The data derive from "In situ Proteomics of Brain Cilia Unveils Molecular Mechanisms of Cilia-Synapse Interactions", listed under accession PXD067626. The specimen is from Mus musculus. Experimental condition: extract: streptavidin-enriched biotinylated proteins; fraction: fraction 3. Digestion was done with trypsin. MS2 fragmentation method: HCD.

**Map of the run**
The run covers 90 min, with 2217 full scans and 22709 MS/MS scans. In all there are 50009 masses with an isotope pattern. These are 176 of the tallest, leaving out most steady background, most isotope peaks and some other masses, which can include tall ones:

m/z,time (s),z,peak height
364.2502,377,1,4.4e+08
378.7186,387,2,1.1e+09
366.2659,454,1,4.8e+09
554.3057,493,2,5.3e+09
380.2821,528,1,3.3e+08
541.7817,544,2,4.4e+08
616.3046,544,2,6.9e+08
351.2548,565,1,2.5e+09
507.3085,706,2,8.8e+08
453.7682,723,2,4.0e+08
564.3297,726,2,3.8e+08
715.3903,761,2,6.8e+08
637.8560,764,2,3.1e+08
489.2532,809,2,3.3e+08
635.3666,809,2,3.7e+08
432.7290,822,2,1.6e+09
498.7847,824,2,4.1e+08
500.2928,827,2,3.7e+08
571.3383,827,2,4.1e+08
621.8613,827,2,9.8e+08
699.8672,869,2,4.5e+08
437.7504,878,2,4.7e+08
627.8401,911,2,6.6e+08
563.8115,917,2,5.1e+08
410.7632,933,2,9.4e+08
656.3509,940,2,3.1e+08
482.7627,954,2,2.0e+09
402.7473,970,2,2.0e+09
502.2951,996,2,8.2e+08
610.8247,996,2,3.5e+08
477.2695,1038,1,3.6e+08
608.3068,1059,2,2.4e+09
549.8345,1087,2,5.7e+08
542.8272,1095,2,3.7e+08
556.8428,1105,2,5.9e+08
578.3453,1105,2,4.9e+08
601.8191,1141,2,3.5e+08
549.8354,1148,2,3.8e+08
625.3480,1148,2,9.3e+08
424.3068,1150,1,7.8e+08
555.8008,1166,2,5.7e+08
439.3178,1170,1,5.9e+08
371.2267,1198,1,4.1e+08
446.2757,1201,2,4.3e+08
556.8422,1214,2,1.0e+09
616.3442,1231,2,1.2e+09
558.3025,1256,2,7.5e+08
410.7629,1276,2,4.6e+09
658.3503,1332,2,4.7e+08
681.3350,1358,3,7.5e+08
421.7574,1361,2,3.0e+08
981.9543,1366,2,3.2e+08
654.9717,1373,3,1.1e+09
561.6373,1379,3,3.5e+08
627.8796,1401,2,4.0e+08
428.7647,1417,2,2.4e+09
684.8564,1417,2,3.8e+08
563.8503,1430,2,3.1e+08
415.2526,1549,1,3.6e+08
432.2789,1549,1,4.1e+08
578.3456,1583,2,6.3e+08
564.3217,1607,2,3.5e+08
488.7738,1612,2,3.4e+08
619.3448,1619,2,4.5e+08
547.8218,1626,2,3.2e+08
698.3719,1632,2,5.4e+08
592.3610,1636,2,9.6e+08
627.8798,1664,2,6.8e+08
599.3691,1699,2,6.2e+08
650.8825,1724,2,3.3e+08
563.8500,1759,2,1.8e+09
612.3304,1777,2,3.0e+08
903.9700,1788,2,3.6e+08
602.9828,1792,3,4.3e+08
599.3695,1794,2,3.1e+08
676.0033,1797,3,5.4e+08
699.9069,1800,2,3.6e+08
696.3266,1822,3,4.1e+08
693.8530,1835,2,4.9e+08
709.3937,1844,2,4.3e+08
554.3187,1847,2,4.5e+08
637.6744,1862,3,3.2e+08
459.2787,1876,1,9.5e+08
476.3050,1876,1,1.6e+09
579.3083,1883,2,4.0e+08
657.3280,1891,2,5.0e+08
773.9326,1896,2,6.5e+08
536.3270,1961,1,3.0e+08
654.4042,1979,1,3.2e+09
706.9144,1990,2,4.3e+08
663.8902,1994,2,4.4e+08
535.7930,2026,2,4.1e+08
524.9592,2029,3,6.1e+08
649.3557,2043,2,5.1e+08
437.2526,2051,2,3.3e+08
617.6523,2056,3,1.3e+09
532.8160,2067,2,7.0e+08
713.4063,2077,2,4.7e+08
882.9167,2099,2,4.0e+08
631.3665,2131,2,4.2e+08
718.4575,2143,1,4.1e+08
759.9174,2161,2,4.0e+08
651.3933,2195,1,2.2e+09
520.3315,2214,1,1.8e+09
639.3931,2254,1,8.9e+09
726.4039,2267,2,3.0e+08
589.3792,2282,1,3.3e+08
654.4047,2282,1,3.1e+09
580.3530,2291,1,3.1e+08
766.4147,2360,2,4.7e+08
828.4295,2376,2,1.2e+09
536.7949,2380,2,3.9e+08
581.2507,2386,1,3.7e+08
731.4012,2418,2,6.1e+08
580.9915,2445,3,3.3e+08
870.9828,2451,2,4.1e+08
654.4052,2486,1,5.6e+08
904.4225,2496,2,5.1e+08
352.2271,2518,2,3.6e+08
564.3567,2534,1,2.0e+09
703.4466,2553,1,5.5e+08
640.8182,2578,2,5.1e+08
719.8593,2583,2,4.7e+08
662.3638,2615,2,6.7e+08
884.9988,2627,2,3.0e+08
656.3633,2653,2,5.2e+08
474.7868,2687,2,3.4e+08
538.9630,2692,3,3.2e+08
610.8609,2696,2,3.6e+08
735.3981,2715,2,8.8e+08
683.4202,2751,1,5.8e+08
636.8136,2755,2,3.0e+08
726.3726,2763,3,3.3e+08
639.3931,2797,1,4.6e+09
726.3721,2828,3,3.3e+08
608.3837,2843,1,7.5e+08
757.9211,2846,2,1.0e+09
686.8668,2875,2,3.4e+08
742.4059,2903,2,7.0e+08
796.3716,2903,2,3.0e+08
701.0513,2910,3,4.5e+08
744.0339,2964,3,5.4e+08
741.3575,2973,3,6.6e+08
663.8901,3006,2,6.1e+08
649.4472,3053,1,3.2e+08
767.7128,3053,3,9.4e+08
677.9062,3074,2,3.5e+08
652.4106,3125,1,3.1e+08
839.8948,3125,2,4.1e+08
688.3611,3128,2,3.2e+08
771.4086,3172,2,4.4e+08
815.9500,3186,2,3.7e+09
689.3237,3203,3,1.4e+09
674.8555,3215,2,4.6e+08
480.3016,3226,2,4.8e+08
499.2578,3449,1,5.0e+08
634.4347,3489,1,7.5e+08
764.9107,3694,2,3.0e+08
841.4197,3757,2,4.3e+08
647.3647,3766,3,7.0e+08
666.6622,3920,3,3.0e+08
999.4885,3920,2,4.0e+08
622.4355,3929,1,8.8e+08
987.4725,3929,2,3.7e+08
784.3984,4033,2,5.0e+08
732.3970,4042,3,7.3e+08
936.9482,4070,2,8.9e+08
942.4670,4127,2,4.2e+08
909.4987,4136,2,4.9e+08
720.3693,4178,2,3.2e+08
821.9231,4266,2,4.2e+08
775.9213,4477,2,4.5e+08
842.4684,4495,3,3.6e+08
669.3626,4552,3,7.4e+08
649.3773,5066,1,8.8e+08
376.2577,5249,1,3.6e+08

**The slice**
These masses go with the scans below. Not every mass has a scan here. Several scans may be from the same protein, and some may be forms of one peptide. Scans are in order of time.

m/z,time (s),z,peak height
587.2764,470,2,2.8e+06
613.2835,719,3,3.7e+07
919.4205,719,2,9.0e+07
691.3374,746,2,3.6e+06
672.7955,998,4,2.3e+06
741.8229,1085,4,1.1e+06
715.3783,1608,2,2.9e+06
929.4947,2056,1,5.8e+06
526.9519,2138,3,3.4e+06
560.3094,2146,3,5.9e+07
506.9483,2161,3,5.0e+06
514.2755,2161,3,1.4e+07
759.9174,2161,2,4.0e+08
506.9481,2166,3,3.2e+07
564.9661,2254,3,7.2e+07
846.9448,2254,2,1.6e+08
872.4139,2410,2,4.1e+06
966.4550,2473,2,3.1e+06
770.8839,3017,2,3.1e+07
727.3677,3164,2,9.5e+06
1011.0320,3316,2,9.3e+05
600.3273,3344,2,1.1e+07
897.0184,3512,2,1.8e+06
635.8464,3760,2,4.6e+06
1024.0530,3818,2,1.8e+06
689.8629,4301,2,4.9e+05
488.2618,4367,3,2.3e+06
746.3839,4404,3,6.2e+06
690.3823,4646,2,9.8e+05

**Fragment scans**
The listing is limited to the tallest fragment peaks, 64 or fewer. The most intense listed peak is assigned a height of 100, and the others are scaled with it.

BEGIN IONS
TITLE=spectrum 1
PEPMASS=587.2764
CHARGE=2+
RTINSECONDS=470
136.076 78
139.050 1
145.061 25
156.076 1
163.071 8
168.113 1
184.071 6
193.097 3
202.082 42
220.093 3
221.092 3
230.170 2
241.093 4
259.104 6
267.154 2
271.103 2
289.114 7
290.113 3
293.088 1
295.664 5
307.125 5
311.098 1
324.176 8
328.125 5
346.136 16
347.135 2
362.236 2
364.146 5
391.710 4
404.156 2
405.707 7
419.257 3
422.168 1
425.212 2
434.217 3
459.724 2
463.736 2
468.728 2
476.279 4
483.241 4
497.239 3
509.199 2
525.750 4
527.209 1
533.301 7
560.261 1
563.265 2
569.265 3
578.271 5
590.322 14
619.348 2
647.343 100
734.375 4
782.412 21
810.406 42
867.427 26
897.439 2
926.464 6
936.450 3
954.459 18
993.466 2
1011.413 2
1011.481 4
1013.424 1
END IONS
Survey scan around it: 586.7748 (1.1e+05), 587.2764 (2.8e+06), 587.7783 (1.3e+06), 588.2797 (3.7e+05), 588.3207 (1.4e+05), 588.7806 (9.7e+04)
Peak assignments:
y2 163.071
y3 220.093
y4 307.125
y5 364.146
y6 527.209
b1 362.236
b2 419.257
b3 476.279
b4 533.301
b5 590.322
b6 647.343
b7 810.406
b8 867.427
b9 954.459
b10 1011.481
y2-H2O 145.061
y3-H2O 202.082
y4-H2O 289.114
y5-H2O 346.136
y6-H2O 509.199
b9-H2O 936.450
b10-H2O 993.466
a6 619.348
a7 782.412
a9 926.464
prec-H2O 2+ 578.271
int(GY-CO) 193.097
int(GY) 221.092
int(GSGG) 259.104
Imm-Y 136.076
Matches:
- (+304.21)-GGGGGGYGSGGS: firm, 99%

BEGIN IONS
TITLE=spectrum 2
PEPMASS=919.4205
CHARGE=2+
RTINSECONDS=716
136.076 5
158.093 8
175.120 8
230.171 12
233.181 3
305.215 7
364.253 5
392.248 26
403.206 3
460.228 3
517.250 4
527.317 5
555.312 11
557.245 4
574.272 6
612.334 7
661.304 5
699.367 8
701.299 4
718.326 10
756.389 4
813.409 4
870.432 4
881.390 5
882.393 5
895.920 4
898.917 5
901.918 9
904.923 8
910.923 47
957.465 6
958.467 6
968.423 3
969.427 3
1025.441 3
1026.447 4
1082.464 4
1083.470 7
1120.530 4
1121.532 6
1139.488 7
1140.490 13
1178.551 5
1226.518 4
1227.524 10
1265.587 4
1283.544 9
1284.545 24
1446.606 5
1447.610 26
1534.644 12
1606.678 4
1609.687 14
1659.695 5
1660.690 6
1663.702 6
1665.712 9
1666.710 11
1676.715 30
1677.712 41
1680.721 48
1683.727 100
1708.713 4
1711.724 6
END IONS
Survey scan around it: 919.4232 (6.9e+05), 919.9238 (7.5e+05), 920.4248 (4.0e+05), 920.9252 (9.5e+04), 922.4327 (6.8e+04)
Peak assignments:
y1 175.120
y5 403.206
y6 460.228
y7 517.250
y8 574.272
y9 661.304
y10 718.326
y11 881.390
y12 968.423
y13 1025.441
y14 1082.464
y15 1139.488
y16 1226.518
y17 1283.544
y18 1446.606
b1 392.248
b2 555.312
b3 612.334
b4 699.367
b5 756.389
b6 813.409
b7 870.432
b8 957.465
b9 1120.530
y1-NH3 158.093
y8-NH3 557.245
y10-NH3 701.299
a1 364.253
a2 527.317
Imm-Y 136.076
tag ion 305.215
y11 isotope 882.393
b8 isotope 958.467
y12 isotope 969.427
Matches:
- (+304.21)-SYGSGGGSYGSGGGGGGGR: firm, 99%

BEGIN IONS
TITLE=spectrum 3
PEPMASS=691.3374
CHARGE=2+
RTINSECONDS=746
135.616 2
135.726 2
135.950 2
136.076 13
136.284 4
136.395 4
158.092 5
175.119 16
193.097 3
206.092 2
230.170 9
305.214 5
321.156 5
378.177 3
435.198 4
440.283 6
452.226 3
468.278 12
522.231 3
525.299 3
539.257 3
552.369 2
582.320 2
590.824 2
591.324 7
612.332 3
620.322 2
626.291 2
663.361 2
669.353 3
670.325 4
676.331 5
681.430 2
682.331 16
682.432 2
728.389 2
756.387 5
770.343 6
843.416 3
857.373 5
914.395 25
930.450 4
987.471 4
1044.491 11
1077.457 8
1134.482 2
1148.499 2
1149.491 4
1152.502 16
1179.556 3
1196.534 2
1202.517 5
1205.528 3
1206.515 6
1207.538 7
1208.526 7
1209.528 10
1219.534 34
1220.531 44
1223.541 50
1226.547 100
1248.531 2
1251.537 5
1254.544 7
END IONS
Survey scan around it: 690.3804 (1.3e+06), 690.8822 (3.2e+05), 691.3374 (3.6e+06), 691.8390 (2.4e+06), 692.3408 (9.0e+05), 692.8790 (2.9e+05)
Peak assignments:
y1 175.119
y4 452.226
y5 539.257
y6 626.291
y8 770.343
y9 857.373
y10 914.395
b1 468.278
b2 525.299
b3 612.332
b4 669.353
b5 756.387
b6 843.416
b7 930.450
b8 987.471
b9 1044.491
y1-NH3 158.092
y2-NH3 321.156
y3-NH3 378.177
y4-NH3 435.198
y5-NH3 522.231
a1 440.283
a5 728.389
prec-H2O 2+ 682.331
Imm-Y 136.076
tag ion 305.214
Matches:
- (+304.21)-YGSGSSSGGYR: firm, 99%

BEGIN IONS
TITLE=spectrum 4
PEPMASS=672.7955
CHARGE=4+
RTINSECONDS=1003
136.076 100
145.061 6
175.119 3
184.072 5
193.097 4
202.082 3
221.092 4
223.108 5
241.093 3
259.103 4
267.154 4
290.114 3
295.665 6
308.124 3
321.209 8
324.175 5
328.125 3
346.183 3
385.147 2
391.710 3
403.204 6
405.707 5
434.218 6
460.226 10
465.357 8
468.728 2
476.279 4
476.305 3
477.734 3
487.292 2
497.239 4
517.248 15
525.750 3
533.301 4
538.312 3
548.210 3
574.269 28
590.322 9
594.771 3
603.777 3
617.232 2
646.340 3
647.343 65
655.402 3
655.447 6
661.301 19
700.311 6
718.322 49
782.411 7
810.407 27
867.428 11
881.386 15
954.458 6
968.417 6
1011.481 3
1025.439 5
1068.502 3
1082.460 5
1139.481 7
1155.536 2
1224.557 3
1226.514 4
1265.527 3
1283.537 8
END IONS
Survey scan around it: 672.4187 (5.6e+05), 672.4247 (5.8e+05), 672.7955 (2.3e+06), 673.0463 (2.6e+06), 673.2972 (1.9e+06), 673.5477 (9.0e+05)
Compared with scan 2, this peptide measures about 850.33 Da heavier. The peaks in common include that scan's y10, y11, y12, y13, y14, y15, y16 and y17.
Peak assignments:
y1 175.119
y4 346.183
y5 403.204
y6 460.226
y7 517.248
y8 574.269
y9 661.301
y10 718.322
y11 881.386
y12 968.417
y13 1025.439
y14 1082.460
y15 1139.481
y16 1226.514
y17 1283.537
b3 476.279
b4 533.301
b5 590.322
b6 647.343
b7 810.407
b8 867.428
b9 954.458
b10 1011.481
b11 1068.502
b12 1155.536
y10-H2O 700.311
y17-H2O 1265.527
b13-H2O 1224.557
a7 782.411
int(GS) 145.061
int(GSG-H2O) 184.072
int(GY-CO) 193.097
int(GSG) 202.082
int(GY) 221.092
int(GSGG) 259.103
int(YGS-H2O) 290.114
int(YGS) 308.124
Imm-Y 136.076
Matches:
- (+304.21)-GGGGGGYGSGGSSYGSGGGSYGSGGGGGGGR: firm, 99%

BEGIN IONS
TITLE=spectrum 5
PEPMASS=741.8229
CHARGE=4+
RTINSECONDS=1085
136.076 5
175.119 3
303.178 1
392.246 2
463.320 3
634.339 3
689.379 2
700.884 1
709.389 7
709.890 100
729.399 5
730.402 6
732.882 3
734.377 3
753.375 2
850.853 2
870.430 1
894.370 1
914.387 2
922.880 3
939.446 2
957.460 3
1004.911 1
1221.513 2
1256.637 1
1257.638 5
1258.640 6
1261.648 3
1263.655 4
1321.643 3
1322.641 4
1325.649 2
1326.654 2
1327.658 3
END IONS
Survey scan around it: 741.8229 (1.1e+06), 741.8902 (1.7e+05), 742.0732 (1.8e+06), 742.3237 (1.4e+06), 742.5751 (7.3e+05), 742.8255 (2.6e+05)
Peak assignments:
y1 175.119
y13 1221.513
y20 2+ 850.853
y21 2+ 894.370
y22 2+ 922.880
b1 392.246
b7 870.430
b8 957.460
b8-H2O 939.446
Imm-Y 136.076
Matches:
- (+304.21)-SYGSGGGSYGSGGGGGGHGSYGSGSSSGGYR: good, 90%

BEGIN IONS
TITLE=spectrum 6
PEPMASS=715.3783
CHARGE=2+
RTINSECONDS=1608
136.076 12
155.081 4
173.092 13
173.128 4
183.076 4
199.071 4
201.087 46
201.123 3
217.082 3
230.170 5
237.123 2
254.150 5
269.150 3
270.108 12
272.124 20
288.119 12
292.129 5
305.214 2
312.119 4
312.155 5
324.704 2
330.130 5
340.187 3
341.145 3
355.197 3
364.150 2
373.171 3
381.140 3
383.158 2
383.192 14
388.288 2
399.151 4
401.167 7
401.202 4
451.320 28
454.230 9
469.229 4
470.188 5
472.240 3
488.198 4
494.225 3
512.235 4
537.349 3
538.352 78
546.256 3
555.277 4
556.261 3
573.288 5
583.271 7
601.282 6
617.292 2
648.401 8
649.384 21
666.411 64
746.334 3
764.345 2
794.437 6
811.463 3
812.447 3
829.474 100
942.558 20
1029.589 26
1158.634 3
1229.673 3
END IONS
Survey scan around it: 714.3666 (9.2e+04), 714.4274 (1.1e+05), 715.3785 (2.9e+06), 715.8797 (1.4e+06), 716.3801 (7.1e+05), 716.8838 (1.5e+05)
Peak assignments:
y1 451.320
y2 538.352
y3 666.411
y4 829.474
y5 942.558
y6 1029.589
y7 1158.634
y8 1229.673
b2 201.087
b3 272.124
b4 401.167
b5 488.198
b6 601.282
b7 764.345
y3-H2O 648.401
y3-NH3 649.384
y4-H2O 811.463
y4-NH3 812.447
b2-H2O 183.076
b4-H2O 383.158
b5-H2O 470.188
b6-H2O 583.271
b7-H2O 746.334
a2 173.092
a4 373.171
a6 573.288
int(SL-CO) 173.128
int(ES-H2O) 199.071
int(SL) 201.123
int(ES) 217.082
int(AES-H2O) 270.108
int(AES) 288.119
int(YQ) 292.129
int(EAE-H2O) 312.119
int(EAE) 330.130
int(AESL) 401.202
Imm-Y 136.076
tag ion 305.214
Matches:
- AEAESLYQSK(+304.21): firm, 99%

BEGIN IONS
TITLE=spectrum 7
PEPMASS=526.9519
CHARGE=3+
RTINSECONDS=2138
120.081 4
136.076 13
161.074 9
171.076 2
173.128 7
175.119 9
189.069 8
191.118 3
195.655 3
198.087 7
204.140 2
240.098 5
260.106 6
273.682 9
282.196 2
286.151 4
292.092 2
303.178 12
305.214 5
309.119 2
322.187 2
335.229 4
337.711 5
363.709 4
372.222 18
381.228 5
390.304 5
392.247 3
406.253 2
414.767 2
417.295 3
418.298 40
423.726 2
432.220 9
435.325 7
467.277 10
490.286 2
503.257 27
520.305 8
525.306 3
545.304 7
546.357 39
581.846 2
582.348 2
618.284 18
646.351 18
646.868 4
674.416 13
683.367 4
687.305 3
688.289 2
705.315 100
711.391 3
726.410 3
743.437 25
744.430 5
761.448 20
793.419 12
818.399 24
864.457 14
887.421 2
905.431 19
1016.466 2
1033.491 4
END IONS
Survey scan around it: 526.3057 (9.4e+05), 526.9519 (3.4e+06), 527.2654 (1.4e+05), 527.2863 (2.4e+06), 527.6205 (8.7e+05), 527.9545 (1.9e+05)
Peak assignments:
y1 175.119
y2 303.178
y3 432.220
y4 503.257
y5 618.284
y6 705.315
y7 818.399
y8 905.431
y9 1033.491
b1 418.298
b2 546.357
b3 674.416
b4 761.448
y2-NH3 286.151
y6-H2O 687.305
y6-NH3 688.289
y8-H2O 887.421
y9-NH3 1016.466
b4-H2O 743.437
a1 390.304
tag ion 305.214
Matches:
- (+304.21)-LQQSISDAEQR: firm, 99%

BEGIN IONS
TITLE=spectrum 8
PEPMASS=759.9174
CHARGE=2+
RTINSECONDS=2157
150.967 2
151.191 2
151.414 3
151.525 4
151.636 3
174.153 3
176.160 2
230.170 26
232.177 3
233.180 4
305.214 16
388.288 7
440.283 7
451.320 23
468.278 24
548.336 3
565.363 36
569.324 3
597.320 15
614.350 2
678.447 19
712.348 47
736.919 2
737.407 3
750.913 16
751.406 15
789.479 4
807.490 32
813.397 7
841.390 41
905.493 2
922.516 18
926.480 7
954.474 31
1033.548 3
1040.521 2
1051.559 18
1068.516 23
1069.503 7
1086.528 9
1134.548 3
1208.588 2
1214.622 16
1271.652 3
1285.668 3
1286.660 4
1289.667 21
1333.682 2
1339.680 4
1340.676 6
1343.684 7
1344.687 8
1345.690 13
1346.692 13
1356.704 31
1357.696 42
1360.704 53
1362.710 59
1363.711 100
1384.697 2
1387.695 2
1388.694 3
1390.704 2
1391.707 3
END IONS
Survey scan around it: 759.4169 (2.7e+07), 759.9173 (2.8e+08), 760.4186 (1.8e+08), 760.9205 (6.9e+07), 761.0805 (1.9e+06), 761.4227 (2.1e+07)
Peak assignments:
y1 451.320
y2 565.363
y3 678.447
y4 807.490
y5 922.516
y6 1051.559
b1 468.278
b2 597.320
b3 712.348
b4 841.390
b5 954.474
b6 1068.516
y2-NH3 548.336
y4-H2O 789.479
y5-NH3 905.493
y6-H2O 1033.548
a1 440.283
a2 569.324
a4 813.397
a5 926.480
a6 1040.521
prec-H2O 2+ 750.913
prec-NH3 2+ 751.406
tag ion 305.214
Matches:
- (+304.21)-YEDEINK(+304.21): firm, 99%

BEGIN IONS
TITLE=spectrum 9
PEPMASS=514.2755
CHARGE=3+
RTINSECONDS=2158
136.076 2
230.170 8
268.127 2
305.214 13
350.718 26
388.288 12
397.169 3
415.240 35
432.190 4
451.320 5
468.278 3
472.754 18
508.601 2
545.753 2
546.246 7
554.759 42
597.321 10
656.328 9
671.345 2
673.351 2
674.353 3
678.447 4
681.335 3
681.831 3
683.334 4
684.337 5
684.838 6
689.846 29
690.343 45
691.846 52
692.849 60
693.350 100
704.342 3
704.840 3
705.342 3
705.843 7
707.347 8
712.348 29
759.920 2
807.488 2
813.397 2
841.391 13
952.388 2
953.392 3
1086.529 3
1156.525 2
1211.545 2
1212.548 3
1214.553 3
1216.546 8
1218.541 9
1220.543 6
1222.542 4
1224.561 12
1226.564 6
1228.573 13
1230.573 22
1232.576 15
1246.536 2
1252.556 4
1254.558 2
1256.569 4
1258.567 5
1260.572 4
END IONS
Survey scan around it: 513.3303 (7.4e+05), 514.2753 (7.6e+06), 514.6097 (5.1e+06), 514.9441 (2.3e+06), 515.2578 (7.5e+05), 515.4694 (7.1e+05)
Relative to scan 8, the neutral mass is about 21.98 Da heavier. The peaks in common include scan 8's b1, b2, b3, y1 and y3.
Peak assignments:
y1 451.320
y3 678.447
y4 2+ 415.240
y5 2+ 472.754
b1 468.278
b2 597.321
b3 712.348
prec-NH3 3+ 508.601
Imm-Y 136.076
tag ion 305.214
Matches:
- (+304.21)-YEDEINK(+304.21) + a sodium ion in place of a proton (+21.982 Da) (site open): good, 90%

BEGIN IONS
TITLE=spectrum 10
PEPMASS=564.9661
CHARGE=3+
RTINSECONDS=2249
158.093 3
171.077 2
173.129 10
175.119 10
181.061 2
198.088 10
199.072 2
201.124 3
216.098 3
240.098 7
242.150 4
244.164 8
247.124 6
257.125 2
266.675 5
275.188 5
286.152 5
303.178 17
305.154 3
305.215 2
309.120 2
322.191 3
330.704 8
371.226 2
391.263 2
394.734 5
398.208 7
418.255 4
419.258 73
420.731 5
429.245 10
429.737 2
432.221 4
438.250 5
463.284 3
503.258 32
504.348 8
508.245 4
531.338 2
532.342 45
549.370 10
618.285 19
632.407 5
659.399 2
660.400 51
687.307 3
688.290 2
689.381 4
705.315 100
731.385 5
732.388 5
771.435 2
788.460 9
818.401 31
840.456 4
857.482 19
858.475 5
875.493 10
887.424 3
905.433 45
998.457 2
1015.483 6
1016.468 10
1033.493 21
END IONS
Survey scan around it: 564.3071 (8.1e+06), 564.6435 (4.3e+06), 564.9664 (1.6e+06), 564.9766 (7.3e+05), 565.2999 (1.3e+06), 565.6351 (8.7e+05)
Relative to scan 7, this peptide measures about 114.04 Da heavier. Recurring here: that scan's y2, y3, y4, y5, y6, y7, y8 and y9. Moved by the same mass: scan 7's b1 to 532.342 (b2 here), b2 to 660.400 (b3 here), b3 to 788.460 (b4 here), b4 to 875.493 (b5 here).
Peak assignments:
y1 175.119
y2 303.178
y3 432.221
y4 503.258
y5 618.285
y6 705.315
y7 818.401
y8 905.433
y9 1033.493
b1 419.258
b2 532.342
b3 660.400
b4 788.460
b5 875.493
y1-NH3 158.093
y2-NH3 286.152
y6-H2O 687.307
y6-NH3 688.290
y8-H2O 887.424
y9-H2O 1015.483
y9-NH3 1016.468
y9-H2O 2+ 508.245
b4-NH3 771.435
b5-H2O 857.482
a1 391.263
a2 504.348
a3 632.407
int(SI-CO) 173.129
int(QS-H2O) 198.088
int(SI) 201.124
int(QS) 216.098
int(LQ) 242.150
int(QQ) 257.125
tag ion 305.215
Matches:
- (+304.21)-NLQQSISDAEQR: firm, 99%

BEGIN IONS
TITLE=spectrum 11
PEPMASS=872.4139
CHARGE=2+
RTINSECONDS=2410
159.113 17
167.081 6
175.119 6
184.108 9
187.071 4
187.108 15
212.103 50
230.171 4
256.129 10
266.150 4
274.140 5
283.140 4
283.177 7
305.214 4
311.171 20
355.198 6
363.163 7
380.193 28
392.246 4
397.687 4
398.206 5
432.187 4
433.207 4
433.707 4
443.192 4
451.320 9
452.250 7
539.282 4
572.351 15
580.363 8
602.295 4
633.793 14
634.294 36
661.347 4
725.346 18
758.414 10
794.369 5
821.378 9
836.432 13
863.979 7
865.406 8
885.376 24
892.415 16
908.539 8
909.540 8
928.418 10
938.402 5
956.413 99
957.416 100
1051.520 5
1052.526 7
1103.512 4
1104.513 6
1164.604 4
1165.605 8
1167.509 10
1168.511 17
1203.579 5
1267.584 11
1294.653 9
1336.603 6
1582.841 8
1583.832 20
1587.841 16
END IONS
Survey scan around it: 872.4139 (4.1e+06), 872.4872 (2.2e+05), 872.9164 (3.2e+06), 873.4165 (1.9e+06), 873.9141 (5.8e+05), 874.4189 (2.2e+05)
Peak assignments:
b1 452.250
b2 539.282
b4 725.346
b5 885.376
b6 956.413
b8 1167.509
y2-H2O 187.108
y3-H2O 274.140
b4-CH4SO 661.347
b5-CH4SO 821.378
b6-CH4SO 892.415
b6-H2O 938.402
b8-CH4SO 1103.512
a6 928.418
int(APN) 283.140
int(PNV) 311.171
int(PNVS) 398.206
tag ion 305.214
b6 isotope 957.416
Matches:
- (+304.21)-M(+15.99)SGEC(+57.02)APNVSVSVS: fair, 80%

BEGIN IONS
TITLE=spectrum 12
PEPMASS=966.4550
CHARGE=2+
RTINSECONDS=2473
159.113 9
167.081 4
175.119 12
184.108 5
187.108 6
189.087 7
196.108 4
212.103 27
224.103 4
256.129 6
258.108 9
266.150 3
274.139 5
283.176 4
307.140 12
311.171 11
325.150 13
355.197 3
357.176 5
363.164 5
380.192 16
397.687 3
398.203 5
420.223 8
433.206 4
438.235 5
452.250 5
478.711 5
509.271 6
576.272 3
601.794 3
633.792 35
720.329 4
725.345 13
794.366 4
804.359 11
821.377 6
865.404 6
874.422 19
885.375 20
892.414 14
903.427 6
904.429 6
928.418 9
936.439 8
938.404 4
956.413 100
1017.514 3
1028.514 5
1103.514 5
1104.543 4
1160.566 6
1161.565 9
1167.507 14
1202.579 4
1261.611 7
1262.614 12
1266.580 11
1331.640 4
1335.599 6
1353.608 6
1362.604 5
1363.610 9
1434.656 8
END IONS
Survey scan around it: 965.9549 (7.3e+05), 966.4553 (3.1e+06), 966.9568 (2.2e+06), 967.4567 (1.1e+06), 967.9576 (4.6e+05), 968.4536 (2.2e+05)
Peak assignments:
b1 452.250
b4 725.345
b5 885.375
b6 956.413
b8 1167.507
b9 1266.580
b10 1353.608
y2-H2O 189.087
b5-CH4SO 821.377
b6-CH4SO 892.414
b6-H2O 938.404
b8-CH4SO 1103.514
b9-CH4SO 1202.579
b10-H2O 1335.599
b11-H2O 1434.656
a6 928.418
int(SVS-H2O) 256.129
int(SVS) 274.139
int(PNV) 311.171
int(PNVS) 398.203
Matches:
- (+304.21)-M(+15.99)SGEC(+57.02)APNVSVSVSTS: good, 90%

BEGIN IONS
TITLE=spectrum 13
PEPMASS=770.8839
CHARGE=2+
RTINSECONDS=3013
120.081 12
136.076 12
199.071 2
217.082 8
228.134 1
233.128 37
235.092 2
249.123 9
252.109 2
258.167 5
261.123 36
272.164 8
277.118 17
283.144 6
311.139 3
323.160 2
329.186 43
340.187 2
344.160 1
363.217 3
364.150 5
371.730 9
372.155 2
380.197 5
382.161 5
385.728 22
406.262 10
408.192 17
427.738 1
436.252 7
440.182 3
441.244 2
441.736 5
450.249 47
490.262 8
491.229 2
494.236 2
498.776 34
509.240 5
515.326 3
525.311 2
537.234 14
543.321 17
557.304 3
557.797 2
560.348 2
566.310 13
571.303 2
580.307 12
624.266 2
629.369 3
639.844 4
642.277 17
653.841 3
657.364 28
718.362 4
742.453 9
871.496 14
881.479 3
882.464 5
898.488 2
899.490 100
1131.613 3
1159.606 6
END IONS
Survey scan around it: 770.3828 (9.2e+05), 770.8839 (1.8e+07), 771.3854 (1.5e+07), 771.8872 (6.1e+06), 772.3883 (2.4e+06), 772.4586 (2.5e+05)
Peak assignments:
y2 235.092
y3 382.161
y5 642.277
b1 406.262
b2 543.321
b3 657.364
b5 899.490
b5 2+ 450.249
b6 2+ 498.776
b7 1159.606
b7 2+ 580.307
b8 2+ 653.841
b9 2+ 718.362
y2-H2O 217.082
y3-H2O 364.150
y5-H2O 624.266
b2-H2O 525.311
b5-H2O 881.479
b5-NH3 882.464
b5-H2O 2+ 441.244
b5-NH3 2+ 441.736
b6-NH3 2+ 490.262
b7-H2O 2+ 571.303
a2 515.326
a3 629.369
a5 871.496
a7 1131.613
int(NL) 228.134
int(PY-CO) 233.128
int(FE-CO) 249.123
int(HN) 252.109
int(PY) 261.123
int(FE) 277.118
int(YF-CO) 283.144
int(YF) 311.139
int(LEP) 340.187
int(PYF) 408.192
int(YFE) 440.182
int(HNLE) 494.236
int(EPYF) 537.234
Imm-F 120.081
Imm-Y 136.076
Matches:
- (+304.21)-THNLEPYFES: firm, 99%

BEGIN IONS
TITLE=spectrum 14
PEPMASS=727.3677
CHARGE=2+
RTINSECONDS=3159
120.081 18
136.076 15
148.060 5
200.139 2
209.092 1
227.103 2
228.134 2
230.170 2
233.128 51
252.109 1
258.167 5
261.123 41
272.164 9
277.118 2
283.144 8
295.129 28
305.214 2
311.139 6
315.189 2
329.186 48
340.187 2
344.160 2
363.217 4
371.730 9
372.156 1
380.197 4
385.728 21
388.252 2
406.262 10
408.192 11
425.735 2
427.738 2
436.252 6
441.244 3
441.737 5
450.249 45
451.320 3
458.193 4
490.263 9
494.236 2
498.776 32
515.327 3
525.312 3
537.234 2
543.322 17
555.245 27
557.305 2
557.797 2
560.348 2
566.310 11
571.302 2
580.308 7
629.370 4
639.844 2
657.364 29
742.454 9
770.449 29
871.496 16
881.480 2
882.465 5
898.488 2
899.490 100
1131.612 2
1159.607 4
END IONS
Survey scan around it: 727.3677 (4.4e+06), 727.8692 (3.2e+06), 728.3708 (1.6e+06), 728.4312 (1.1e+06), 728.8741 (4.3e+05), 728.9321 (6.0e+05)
Relative to scan 13, the neutral mass is about 87.03 Da lighter. Shared peaks include that scan's b1, b2, b3, b5, b5 2+, b6 2+, b7 and b7 2+. Shifted by that mass: that scan's y2 to 148.060 (y1 here), y3 to 295.129 (y2 here), y5 to 555.245 (y4 here).
Peak assignments:
y1 148.060
y2 295.129
y3 458.193
y4 555.245
b1 406.262
b2 543.322
b3 657.364
b4 770.449
b4 2+ 385.728
b5 899.490
b5 2+ 450.249
b6 2+ 498.776
b7 1159.607
b7 2+ 580.308
y2-H2O 277.118
y4-H2O 537.234
b2-H2O 525.312
b5-H2O 881.480
b5-NH3 882.465
b5-H2O 2+ 441.244
b5-NH3 2+ 441.737
b6-NH3 2+ 490.263
b7-H2O 2+ 571.302
a2 515.327
a3 629.370
a4 742.454
a5 871.496
a7 1131.612
int(NL-CO) 200.139
int(EP-H2O) 209.092
int(EP) 227.103
int(NL) 228.134
int(PY-CO) 233.128
int(HN) 252.109
int(PY) 261.123
int(YF-CO) 283.144
int(YF) 311.139
int(LEP) 340.187
int(PYF) 408.192
int(HNLE) 494.236
Imm-F 120.081
Imm-Y 136.076
tag ion 305.214
Matches:
- (+304.21)-THNLEPYFE: firm, 99%

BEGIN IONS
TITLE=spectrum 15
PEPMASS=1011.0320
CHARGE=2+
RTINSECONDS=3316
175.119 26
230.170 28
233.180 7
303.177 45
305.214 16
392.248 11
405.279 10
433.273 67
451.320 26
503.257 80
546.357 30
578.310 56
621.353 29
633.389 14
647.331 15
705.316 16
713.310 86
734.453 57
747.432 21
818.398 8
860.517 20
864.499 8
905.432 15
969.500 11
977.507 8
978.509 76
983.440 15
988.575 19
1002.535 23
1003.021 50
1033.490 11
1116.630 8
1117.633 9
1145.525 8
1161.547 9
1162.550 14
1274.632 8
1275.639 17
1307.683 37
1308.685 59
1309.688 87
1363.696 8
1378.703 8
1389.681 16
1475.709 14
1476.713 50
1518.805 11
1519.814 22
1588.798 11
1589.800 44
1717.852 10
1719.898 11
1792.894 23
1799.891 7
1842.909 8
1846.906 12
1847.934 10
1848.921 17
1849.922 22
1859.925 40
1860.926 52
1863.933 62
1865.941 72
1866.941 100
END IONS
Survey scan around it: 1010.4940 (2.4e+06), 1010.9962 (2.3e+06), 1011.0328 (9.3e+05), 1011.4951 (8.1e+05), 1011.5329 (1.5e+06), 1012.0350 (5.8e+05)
Compared with scan 10, the neutral mass is about 328.17 Da heavier. The peaks in common include scan 10's y1, y2, y4, y6, y7, y8 and y9. Shifted by that mass: scan 10's b1 to 747.432 (b4 here), b2 to 860.517 (b5 here), b3 to 988.575 (b6 here), b4 to 1116.630 (b7 here).
Peak assignments:
y1 175.119
y2 303.177
y4 503.257
y6 705.316
y7 818.398
y8 905.432
y9 1033.490
y10 1161.547
y11 1274.632
y13 1475.709
y14 1588.798
b1 433.273
b2 546.357
b3 633.389
b4 747.432
b5 860.517
b6 988.575
b7 1116.630
b11 1518.805
a1 405.279
tag ion 305.214
b7 isotope 1117.633
Matches:
- (+304.21)-QISNLQQSISDAEQR: firm, 99%

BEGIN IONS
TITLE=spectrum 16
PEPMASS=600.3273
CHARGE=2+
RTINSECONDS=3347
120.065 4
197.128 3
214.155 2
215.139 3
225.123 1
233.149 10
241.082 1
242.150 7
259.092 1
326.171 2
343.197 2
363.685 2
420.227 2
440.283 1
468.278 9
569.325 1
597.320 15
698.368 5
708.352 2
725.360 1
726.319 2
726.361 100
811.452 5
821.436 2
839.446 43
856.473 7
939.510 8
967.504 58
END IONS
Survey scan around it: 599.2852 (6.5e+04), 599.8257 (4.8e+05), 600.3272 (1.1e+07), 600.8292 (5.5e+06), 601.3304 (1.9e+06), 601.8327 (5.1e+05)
Peak assignments:
y1 120.065
y2 233.149
b1 468.278
b2 597.320
b3 726.361
b4 839.446
b5 967.504
y2-H2O 215.139
y3-H2O 343.197
b3-H2O 708.352
b4-H2O 821.436
a1 440.283
a2 569.325
a3 698.368
a4 811.452
a5 939.510
int(LQ-CO) 214.155
int(EE-H2O) 241.082
int(LQ) 242.150
int(EE) 259.092
Matches:
- (+304.21)-YEELQIT: firm, 99%

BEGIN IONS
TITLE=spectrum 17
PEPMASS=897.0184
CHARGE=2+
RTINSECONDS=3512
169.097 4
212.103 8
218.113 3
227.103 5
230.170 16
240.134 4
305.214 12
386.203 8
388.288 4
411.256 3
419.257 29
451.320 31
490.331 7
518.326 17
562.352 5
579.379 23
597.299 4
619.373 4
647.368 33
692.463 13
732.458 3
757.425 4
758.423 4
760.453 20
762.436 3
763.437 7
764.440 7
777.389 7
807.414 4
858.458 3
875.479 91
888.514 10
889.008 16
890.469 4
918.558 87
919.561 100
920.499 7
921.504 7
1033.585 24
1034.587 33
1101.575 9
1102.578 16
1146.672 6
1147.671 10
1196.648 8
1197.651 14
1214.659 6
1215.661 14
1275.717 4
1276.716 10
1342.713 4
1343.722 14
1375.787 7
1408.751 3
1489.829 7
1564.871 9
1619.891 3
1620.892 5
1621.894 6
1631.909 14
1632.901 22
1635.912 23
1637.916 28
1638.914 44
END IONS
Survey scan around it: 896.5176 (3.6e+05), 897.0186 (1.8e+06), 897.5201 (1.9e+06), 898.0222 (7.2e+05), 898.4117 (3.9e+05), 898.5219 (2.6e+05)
Peak assignments:
y1 451.320
y2 579.379
y3 692.463
y5 918.558
y6 1033.585
y7 1146.672
y8 1275.717
b1 419.257
b2 518.326
b3 647.368
b4 760.453
b5 875.479
b7 1101.575
b8 1214.659
b9 1342.713
y2-NH3 562.352
b5-NH3 858.458
b8-H2O 1196.648
a2 490.331
a3 619.373
a4 732.458
int(PE) 227.103
tag ion 305.214
y5 isotope 919.561
Matches:
- (+304.21)-NVELDPEIQK(+304.21): tentative, 50%
- (+304.21)-NVEIDPEIQK(+304.21): tentative, 50%

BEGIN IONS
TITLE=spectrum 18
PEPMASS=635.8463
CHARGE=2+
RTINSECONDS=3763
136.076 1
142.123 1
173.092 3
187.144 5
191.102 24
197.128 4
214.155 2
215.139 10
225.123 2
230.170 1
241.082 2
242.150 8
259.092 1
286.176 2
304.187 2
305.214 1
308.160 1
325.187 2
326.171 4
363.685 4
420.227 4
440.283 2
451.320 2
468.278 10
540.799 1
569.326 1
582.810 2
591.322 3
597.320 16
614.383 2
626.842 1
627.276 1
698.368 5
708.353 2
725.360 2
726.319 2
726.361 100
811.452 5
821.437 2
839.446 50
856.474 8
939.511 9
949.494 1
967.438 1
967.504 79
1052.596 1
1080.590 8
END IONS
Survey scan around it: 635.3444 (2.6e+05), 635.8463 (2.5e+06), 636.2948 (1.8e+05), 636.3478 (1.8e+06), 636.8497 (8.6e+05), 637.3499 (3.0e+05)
Against scan 16, this peptide measures about 71.04 Da heavier. Recurring here: scan 16's b1, b2, b3, b4 and b5. Moved by the same mass: scan 16's y1 to 191.102 (y2 here), y2 to 304.187 (y3 here).
Peak assignments:
y2 191.102
y3 304.187
b1 468.278
b2 597.320
b3 726.361
b4 839.446
b5 967.504
b6 1080.590
y2-H2O 173.092
y3-H2O 286.176
b3-H2O 708.353
b4-H2O 821.437
b5-H2O 949.494
a1 440.283
a2 569.326
a3 698.368
a4 811.452
a5 939.511
a6 1052.596
prec-H2O 2+ 626.842
int(IT-CO) 187.144
int(IT-H2O) 197.128
int(LQ-CO) 214.155
int(IT) 215.139
int(EE-H2O) 241.082
int(LQ) 242.150
int(EE) 259.092
Imm-Y 136.076
tag ion 305.214
Matches:
- (+304.21)-YEELQITA: firm, 99%

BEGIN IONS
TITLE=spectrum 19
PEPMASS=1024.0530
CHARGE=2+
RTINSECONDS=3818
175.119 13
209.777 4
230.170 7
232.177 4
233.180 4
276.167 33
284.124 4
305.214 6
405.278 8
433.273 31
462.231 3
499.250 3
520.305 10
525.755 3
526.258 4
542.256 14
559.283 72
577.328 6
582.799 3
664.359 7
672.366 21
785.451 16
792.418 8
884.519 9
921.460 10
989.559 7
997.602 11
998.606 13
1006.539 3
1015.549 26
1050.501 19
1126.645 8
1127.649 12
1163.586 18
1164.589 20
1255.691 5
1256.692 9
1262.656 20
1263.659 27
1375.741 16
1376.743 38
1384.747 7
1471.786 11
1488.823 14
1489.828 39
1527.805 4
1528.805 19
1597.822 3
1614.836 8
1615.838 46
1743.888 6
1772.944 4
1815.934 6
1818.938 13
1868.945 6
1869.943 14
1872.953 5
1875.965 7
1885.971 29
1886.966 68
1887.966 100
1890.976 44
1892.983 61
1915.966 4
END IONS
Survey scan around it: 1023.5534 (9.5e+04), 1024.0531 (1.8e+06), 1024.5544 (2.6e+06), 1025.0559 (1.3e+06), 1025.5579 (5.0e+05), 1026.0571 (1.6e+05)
Peak assignments:
y1 175.119
y2 276.167
y4 462.231
y5 559.283
y6 672.366
y7 785.451
y8 884.519
y9 997.602
y10 1126.645
y11 1255.691
y14 1527.805
y15 1614.836
b1 433.273
b2 520.305
b3 577.328
b4 664.359
b5 792.418
b6 921.460
b7 1050.501
b8 1163.586
b9 1262.656
b10 1375.741
b11 1488.823
y5-NH3 542.256
b11-NH3 1471.786
a1 405.278
prec-NH3 2+ 1015.549
int(PGE) 284.124
tag ion 305.214
y9 isotope 998.606
b8 isotope 1164.589
b9 isotope 1263.659
Matches:
- (+304.21)-QSGSQEELVLLPGETR: firm, 99%

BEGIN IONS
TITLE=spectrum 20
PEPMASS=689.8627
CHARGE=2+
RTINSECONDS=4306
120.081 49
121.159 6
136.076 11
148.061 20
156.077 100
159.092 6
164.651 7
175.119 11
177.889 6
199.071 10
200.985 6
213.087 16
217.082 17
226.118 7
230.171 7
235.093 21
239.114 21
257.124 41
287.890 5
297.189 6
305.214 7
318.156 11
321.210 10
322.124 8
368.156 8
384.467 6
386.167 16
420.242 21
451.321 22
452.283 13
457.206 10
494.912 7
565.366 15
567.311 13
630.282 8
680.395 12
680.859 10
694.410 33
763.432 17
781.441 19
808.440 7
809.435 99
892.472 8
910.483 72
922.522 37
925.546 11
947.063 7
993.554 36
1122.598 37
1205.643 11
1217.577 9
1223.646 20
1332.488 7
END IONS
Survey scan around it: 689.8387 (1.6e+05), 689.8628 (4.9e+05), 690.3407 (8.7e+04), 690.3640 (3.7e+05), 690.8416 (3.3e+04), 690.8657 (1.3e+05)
Peak assignments:
y1 156.077
y2 257.124
y3 386.167
y4 457.206
b1 420.242
b2 567.311
b3 680.395
b4 809.435
b5 922.522
b6 993.554
b7 1122.598
b8 1223.646
y2-H2O 239.114
y3-H2O 368.156
b8-H2O 1205.643
a4 781.441
prec-H2O 2+ 680.859
Imm-F 120.081
tag ion 305.214
Matches:
- (+304.21)-DFLELAETH: firm, 99%

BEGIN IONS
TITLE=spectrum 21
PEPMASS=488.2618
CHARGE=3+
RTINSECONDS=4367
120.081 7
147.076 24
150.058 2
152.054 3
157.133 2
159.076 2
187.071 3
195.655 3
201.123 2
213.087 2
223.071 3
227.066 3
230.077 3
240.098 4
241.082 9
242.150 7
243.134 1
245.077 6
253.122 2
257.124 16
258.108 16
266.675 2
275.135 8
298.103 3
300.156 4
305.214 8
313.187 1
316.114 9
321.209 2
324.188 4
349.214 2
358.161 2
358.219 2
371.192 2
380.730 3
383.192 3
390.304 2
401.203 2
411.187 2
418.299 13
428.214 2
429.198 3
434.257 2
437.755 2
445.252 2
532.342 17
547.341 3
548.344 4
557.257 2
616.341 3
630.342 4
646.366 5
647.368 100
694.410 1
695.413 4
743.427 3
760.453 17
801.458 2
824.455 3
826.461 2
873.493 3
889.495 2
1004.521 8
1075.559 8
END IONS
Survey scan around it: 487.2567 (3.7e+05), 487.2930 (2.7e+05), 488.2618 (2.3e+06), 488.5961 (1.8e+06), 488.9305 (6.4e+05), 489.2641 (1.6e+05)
Peak assignments:
y1 147.076
y2 275.135
b1 418.299
b2 532.342
b3 647.368
b4 760.453
b5 889.495
b6 1004.521
b7 1075.559
y2-H2O 257.124
y2-NH3 258.108
y3-NH3 371.192
y5-NH3 557.257
b3-NH3 630.342
b4-NH3 743.427
a1 390.304
int(DA-CO) 159.076
int(DA) 187.071
int(ED-H2O) 227.066
int(ND) 230.077
int(LQ) 242.150
int(LE) 243.134
int(ED) 245.077
int(EDA-H2O) 298.103
int(DAL) 300.156
int(ALQ) 313.187
int(EDA) 316.114
int(DLE) 358.161
int(DALQ) 428.214
int(LEDA) 429.198
tag ion 305.214
Matches:
- (+304.21)-LNDLEDALQQ: firm, 99%

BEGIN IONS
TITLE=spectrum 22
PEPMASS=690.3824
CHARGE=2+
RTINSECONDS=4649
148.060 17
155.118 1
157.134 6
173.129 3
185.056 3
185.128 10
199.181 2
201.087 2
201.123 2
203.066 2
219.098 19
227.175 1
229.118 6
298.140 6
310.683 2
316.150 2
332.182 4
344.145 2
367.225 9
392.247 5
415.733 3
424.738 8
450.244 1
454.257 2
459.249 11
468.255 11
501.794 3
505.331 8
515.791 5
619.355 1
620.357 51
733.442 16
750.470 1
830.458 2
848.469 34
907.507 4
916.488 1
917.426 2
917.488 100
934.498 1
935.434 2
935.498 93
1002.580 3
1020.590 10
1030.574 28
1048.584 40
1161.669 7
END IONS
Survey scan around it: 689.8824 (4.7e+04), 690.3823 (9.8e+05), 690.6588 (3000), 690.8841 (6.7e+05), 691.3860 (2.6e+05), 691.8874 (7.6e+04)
Peak assignments:
y1 148.060
y2 219.098
y3 332.182
b1 392.247
b2 505.331
b3 620.357
b4 733.442
b5 848.469
b6 935.498
b7 1048.584
b8 1161.669
y2-H2O 201.087
b5-H2O 830.458
b6-H2O 917.488
b7-H2O 1030.574
a6 907.507
a7 1020.590
int(IA-CO) 157.134
int(SI-CO) 173.129
int(DS-H2O) 185.056
int(IA) 185.128
int(II-CO) 199.181
int(SI) 201.123
int(DS) 203.066
int(II) 227.175
int(LD) 229.118
int(LDS-H2O) 298.140
int(LDS) 316.150
int(DLD) 344.145
Matches:
- (+304.21)-SLDLDSIIAE: firm, 99%

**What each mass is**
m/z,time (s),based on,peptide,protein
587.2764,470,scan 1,(+304.21)-GGGGGGYGSGGS,"KRT1 of Homo sapiens (or a close relative), a contaminant"
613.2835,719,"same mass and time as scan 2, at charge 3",(+304.21)-SYGSGGGSYGSGGGGGGGR,"KRT1 of Homo sapiens (or a close relative), a contaminant"
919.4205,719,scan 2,(+304.21)-SYGSGGGSYGSGGGGGGGR,"KRT1 of Homo sapiens (or a close relative), a contaminant"
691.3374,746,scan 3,(+304.21)-YGSGSSSGGYR,"KRT1 of Homo sapiens (or a close relative), a contaminant"
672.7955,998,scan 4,(+304.21)-GGGGGGYGSGGSSYGSGGGSYGSGGGGGGGR,"KRT1 of Homo sapiens (or a close relative), a contaminant"
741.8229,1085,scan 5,(+304.21)-SYGSGGGSYGSGGGGGGHGSYGSGSSSGGYR,"KRT1 of Homo sapiens (or a close relative), a contaminant"
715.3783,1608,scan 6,AEAESLYQSK(+304.21),"KRT1 of Homo sapiens (or a close relative), a contaminant"
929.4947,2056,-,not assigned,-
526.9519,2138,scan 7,(+304.21)-LQQSISDAEQR,"KRT1 of Homo sapiens (or a close relative), a contaminant"
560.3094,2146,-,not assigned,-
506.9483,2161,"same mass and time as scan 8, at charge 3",(+304.21)-YEDEINK(+304.21),"KRT1 of Homo sapiens (or a close relative), a contaminant"
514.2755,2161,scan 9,"(+304.21)-YEDEINK(+304.21), carrying a sodium ion in place of a proton (+21.982 Da) at an undetermined site","KRT1 of Homo sapiens (or a close relative), a contaminant"
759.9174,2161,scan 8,(+304.21)-YEDEINK(+304.21),"KRT1 of Homo sapiens (or a close relative), a contaminant"
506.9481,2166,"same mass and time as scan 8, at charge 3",(+304.21)-YEDEINK(+304.21),"KRT1 of Homo sapiens (or a close relative), a contaminant"
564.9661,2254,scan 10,(+304.21)-NLQQSISDAEQR,"KRT1 of Homo sapiens (or a close relative), a contaminant"
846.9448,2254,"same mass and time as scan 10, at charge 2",(+304.21)-NLQQSISDAEQR,"KRT1 of Homo sapiens (or a close relative), a contaminant"
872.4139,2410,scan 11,(+304.21)-M(+15.99)SGEC(+57.02)APNVSVSVS (uncertain),"KRT1 of Homo sapiens (or a close relative), a contaminant, if the peptide is right"
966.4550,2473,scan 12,(+304.21)-M(+15.99)SGEC(+57.02)APNVSVSVSTS,"KRT1 of Homo sapiens (or a close relative), a contaminant"
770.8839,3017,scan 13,(+304.21)-THNLEPYFES,"KRT1 of Homo sapiens (or a close relative), a contaminant"
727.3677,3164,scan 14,(+304.21)-THNLEPYFE,"KRT1 of Homo sapiens (or a close relative), a contaminant"
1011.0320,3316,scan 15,(+304.21)-QISNLQQSISDAEQR,"KRT1 of Homo sapiens (or a close relative), a contaminant"
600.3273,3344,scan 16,(+304.21)-YEELQIT,"KRT1 of Homo sapiens (or a close relative), a contaminant"
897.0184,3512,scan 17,(+304.21)-NVELDPEIQK(+304.21) (I or L uncertain),"KRT1 of Homo sapiens (or a close relative), a contaminant"
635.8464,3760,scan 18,(+304.21)-YEELQITA,"KRT1 of Homo sapiens (or a close relative), a contaminant"
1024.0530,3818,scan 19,(+304.21)-QSGSQEELVLLPGETR,Vps13c
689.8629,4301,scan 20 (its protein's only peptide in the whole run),(+304.21)-DFLELAETH,Osbp2 (rests on one peptide)
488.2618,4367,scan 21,(+304.21)-LNDLEDALQQ,"KRT1 of Homo sapiens (or a close relative), a contaminant"
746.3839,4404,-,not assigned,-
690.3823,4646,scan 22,(+304.21)-SLDLDSIIAE,"KRT1 of Homo sapiens (or a close relative), a contaminant"

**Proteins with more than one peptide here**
- Scans 1, 2, 3, 4, 5, 6, 7, 8, 9, 10, 12, 13, 14, 15, 16, 17, 18, 21 and 22: 18 peptides of Keratin, type II cytoskeletal 1 (KRT1, P04264, Homo sapiens), a common contaminant. These scans cover residues 166-175, 224-233, 270-276, 344-353, 367-384, 418-432, 444-453, 493-508, 519-549 and 558-588 of its 644 residues. 3 of the peptides could also come from a close relative. Scan 11 may belong here too.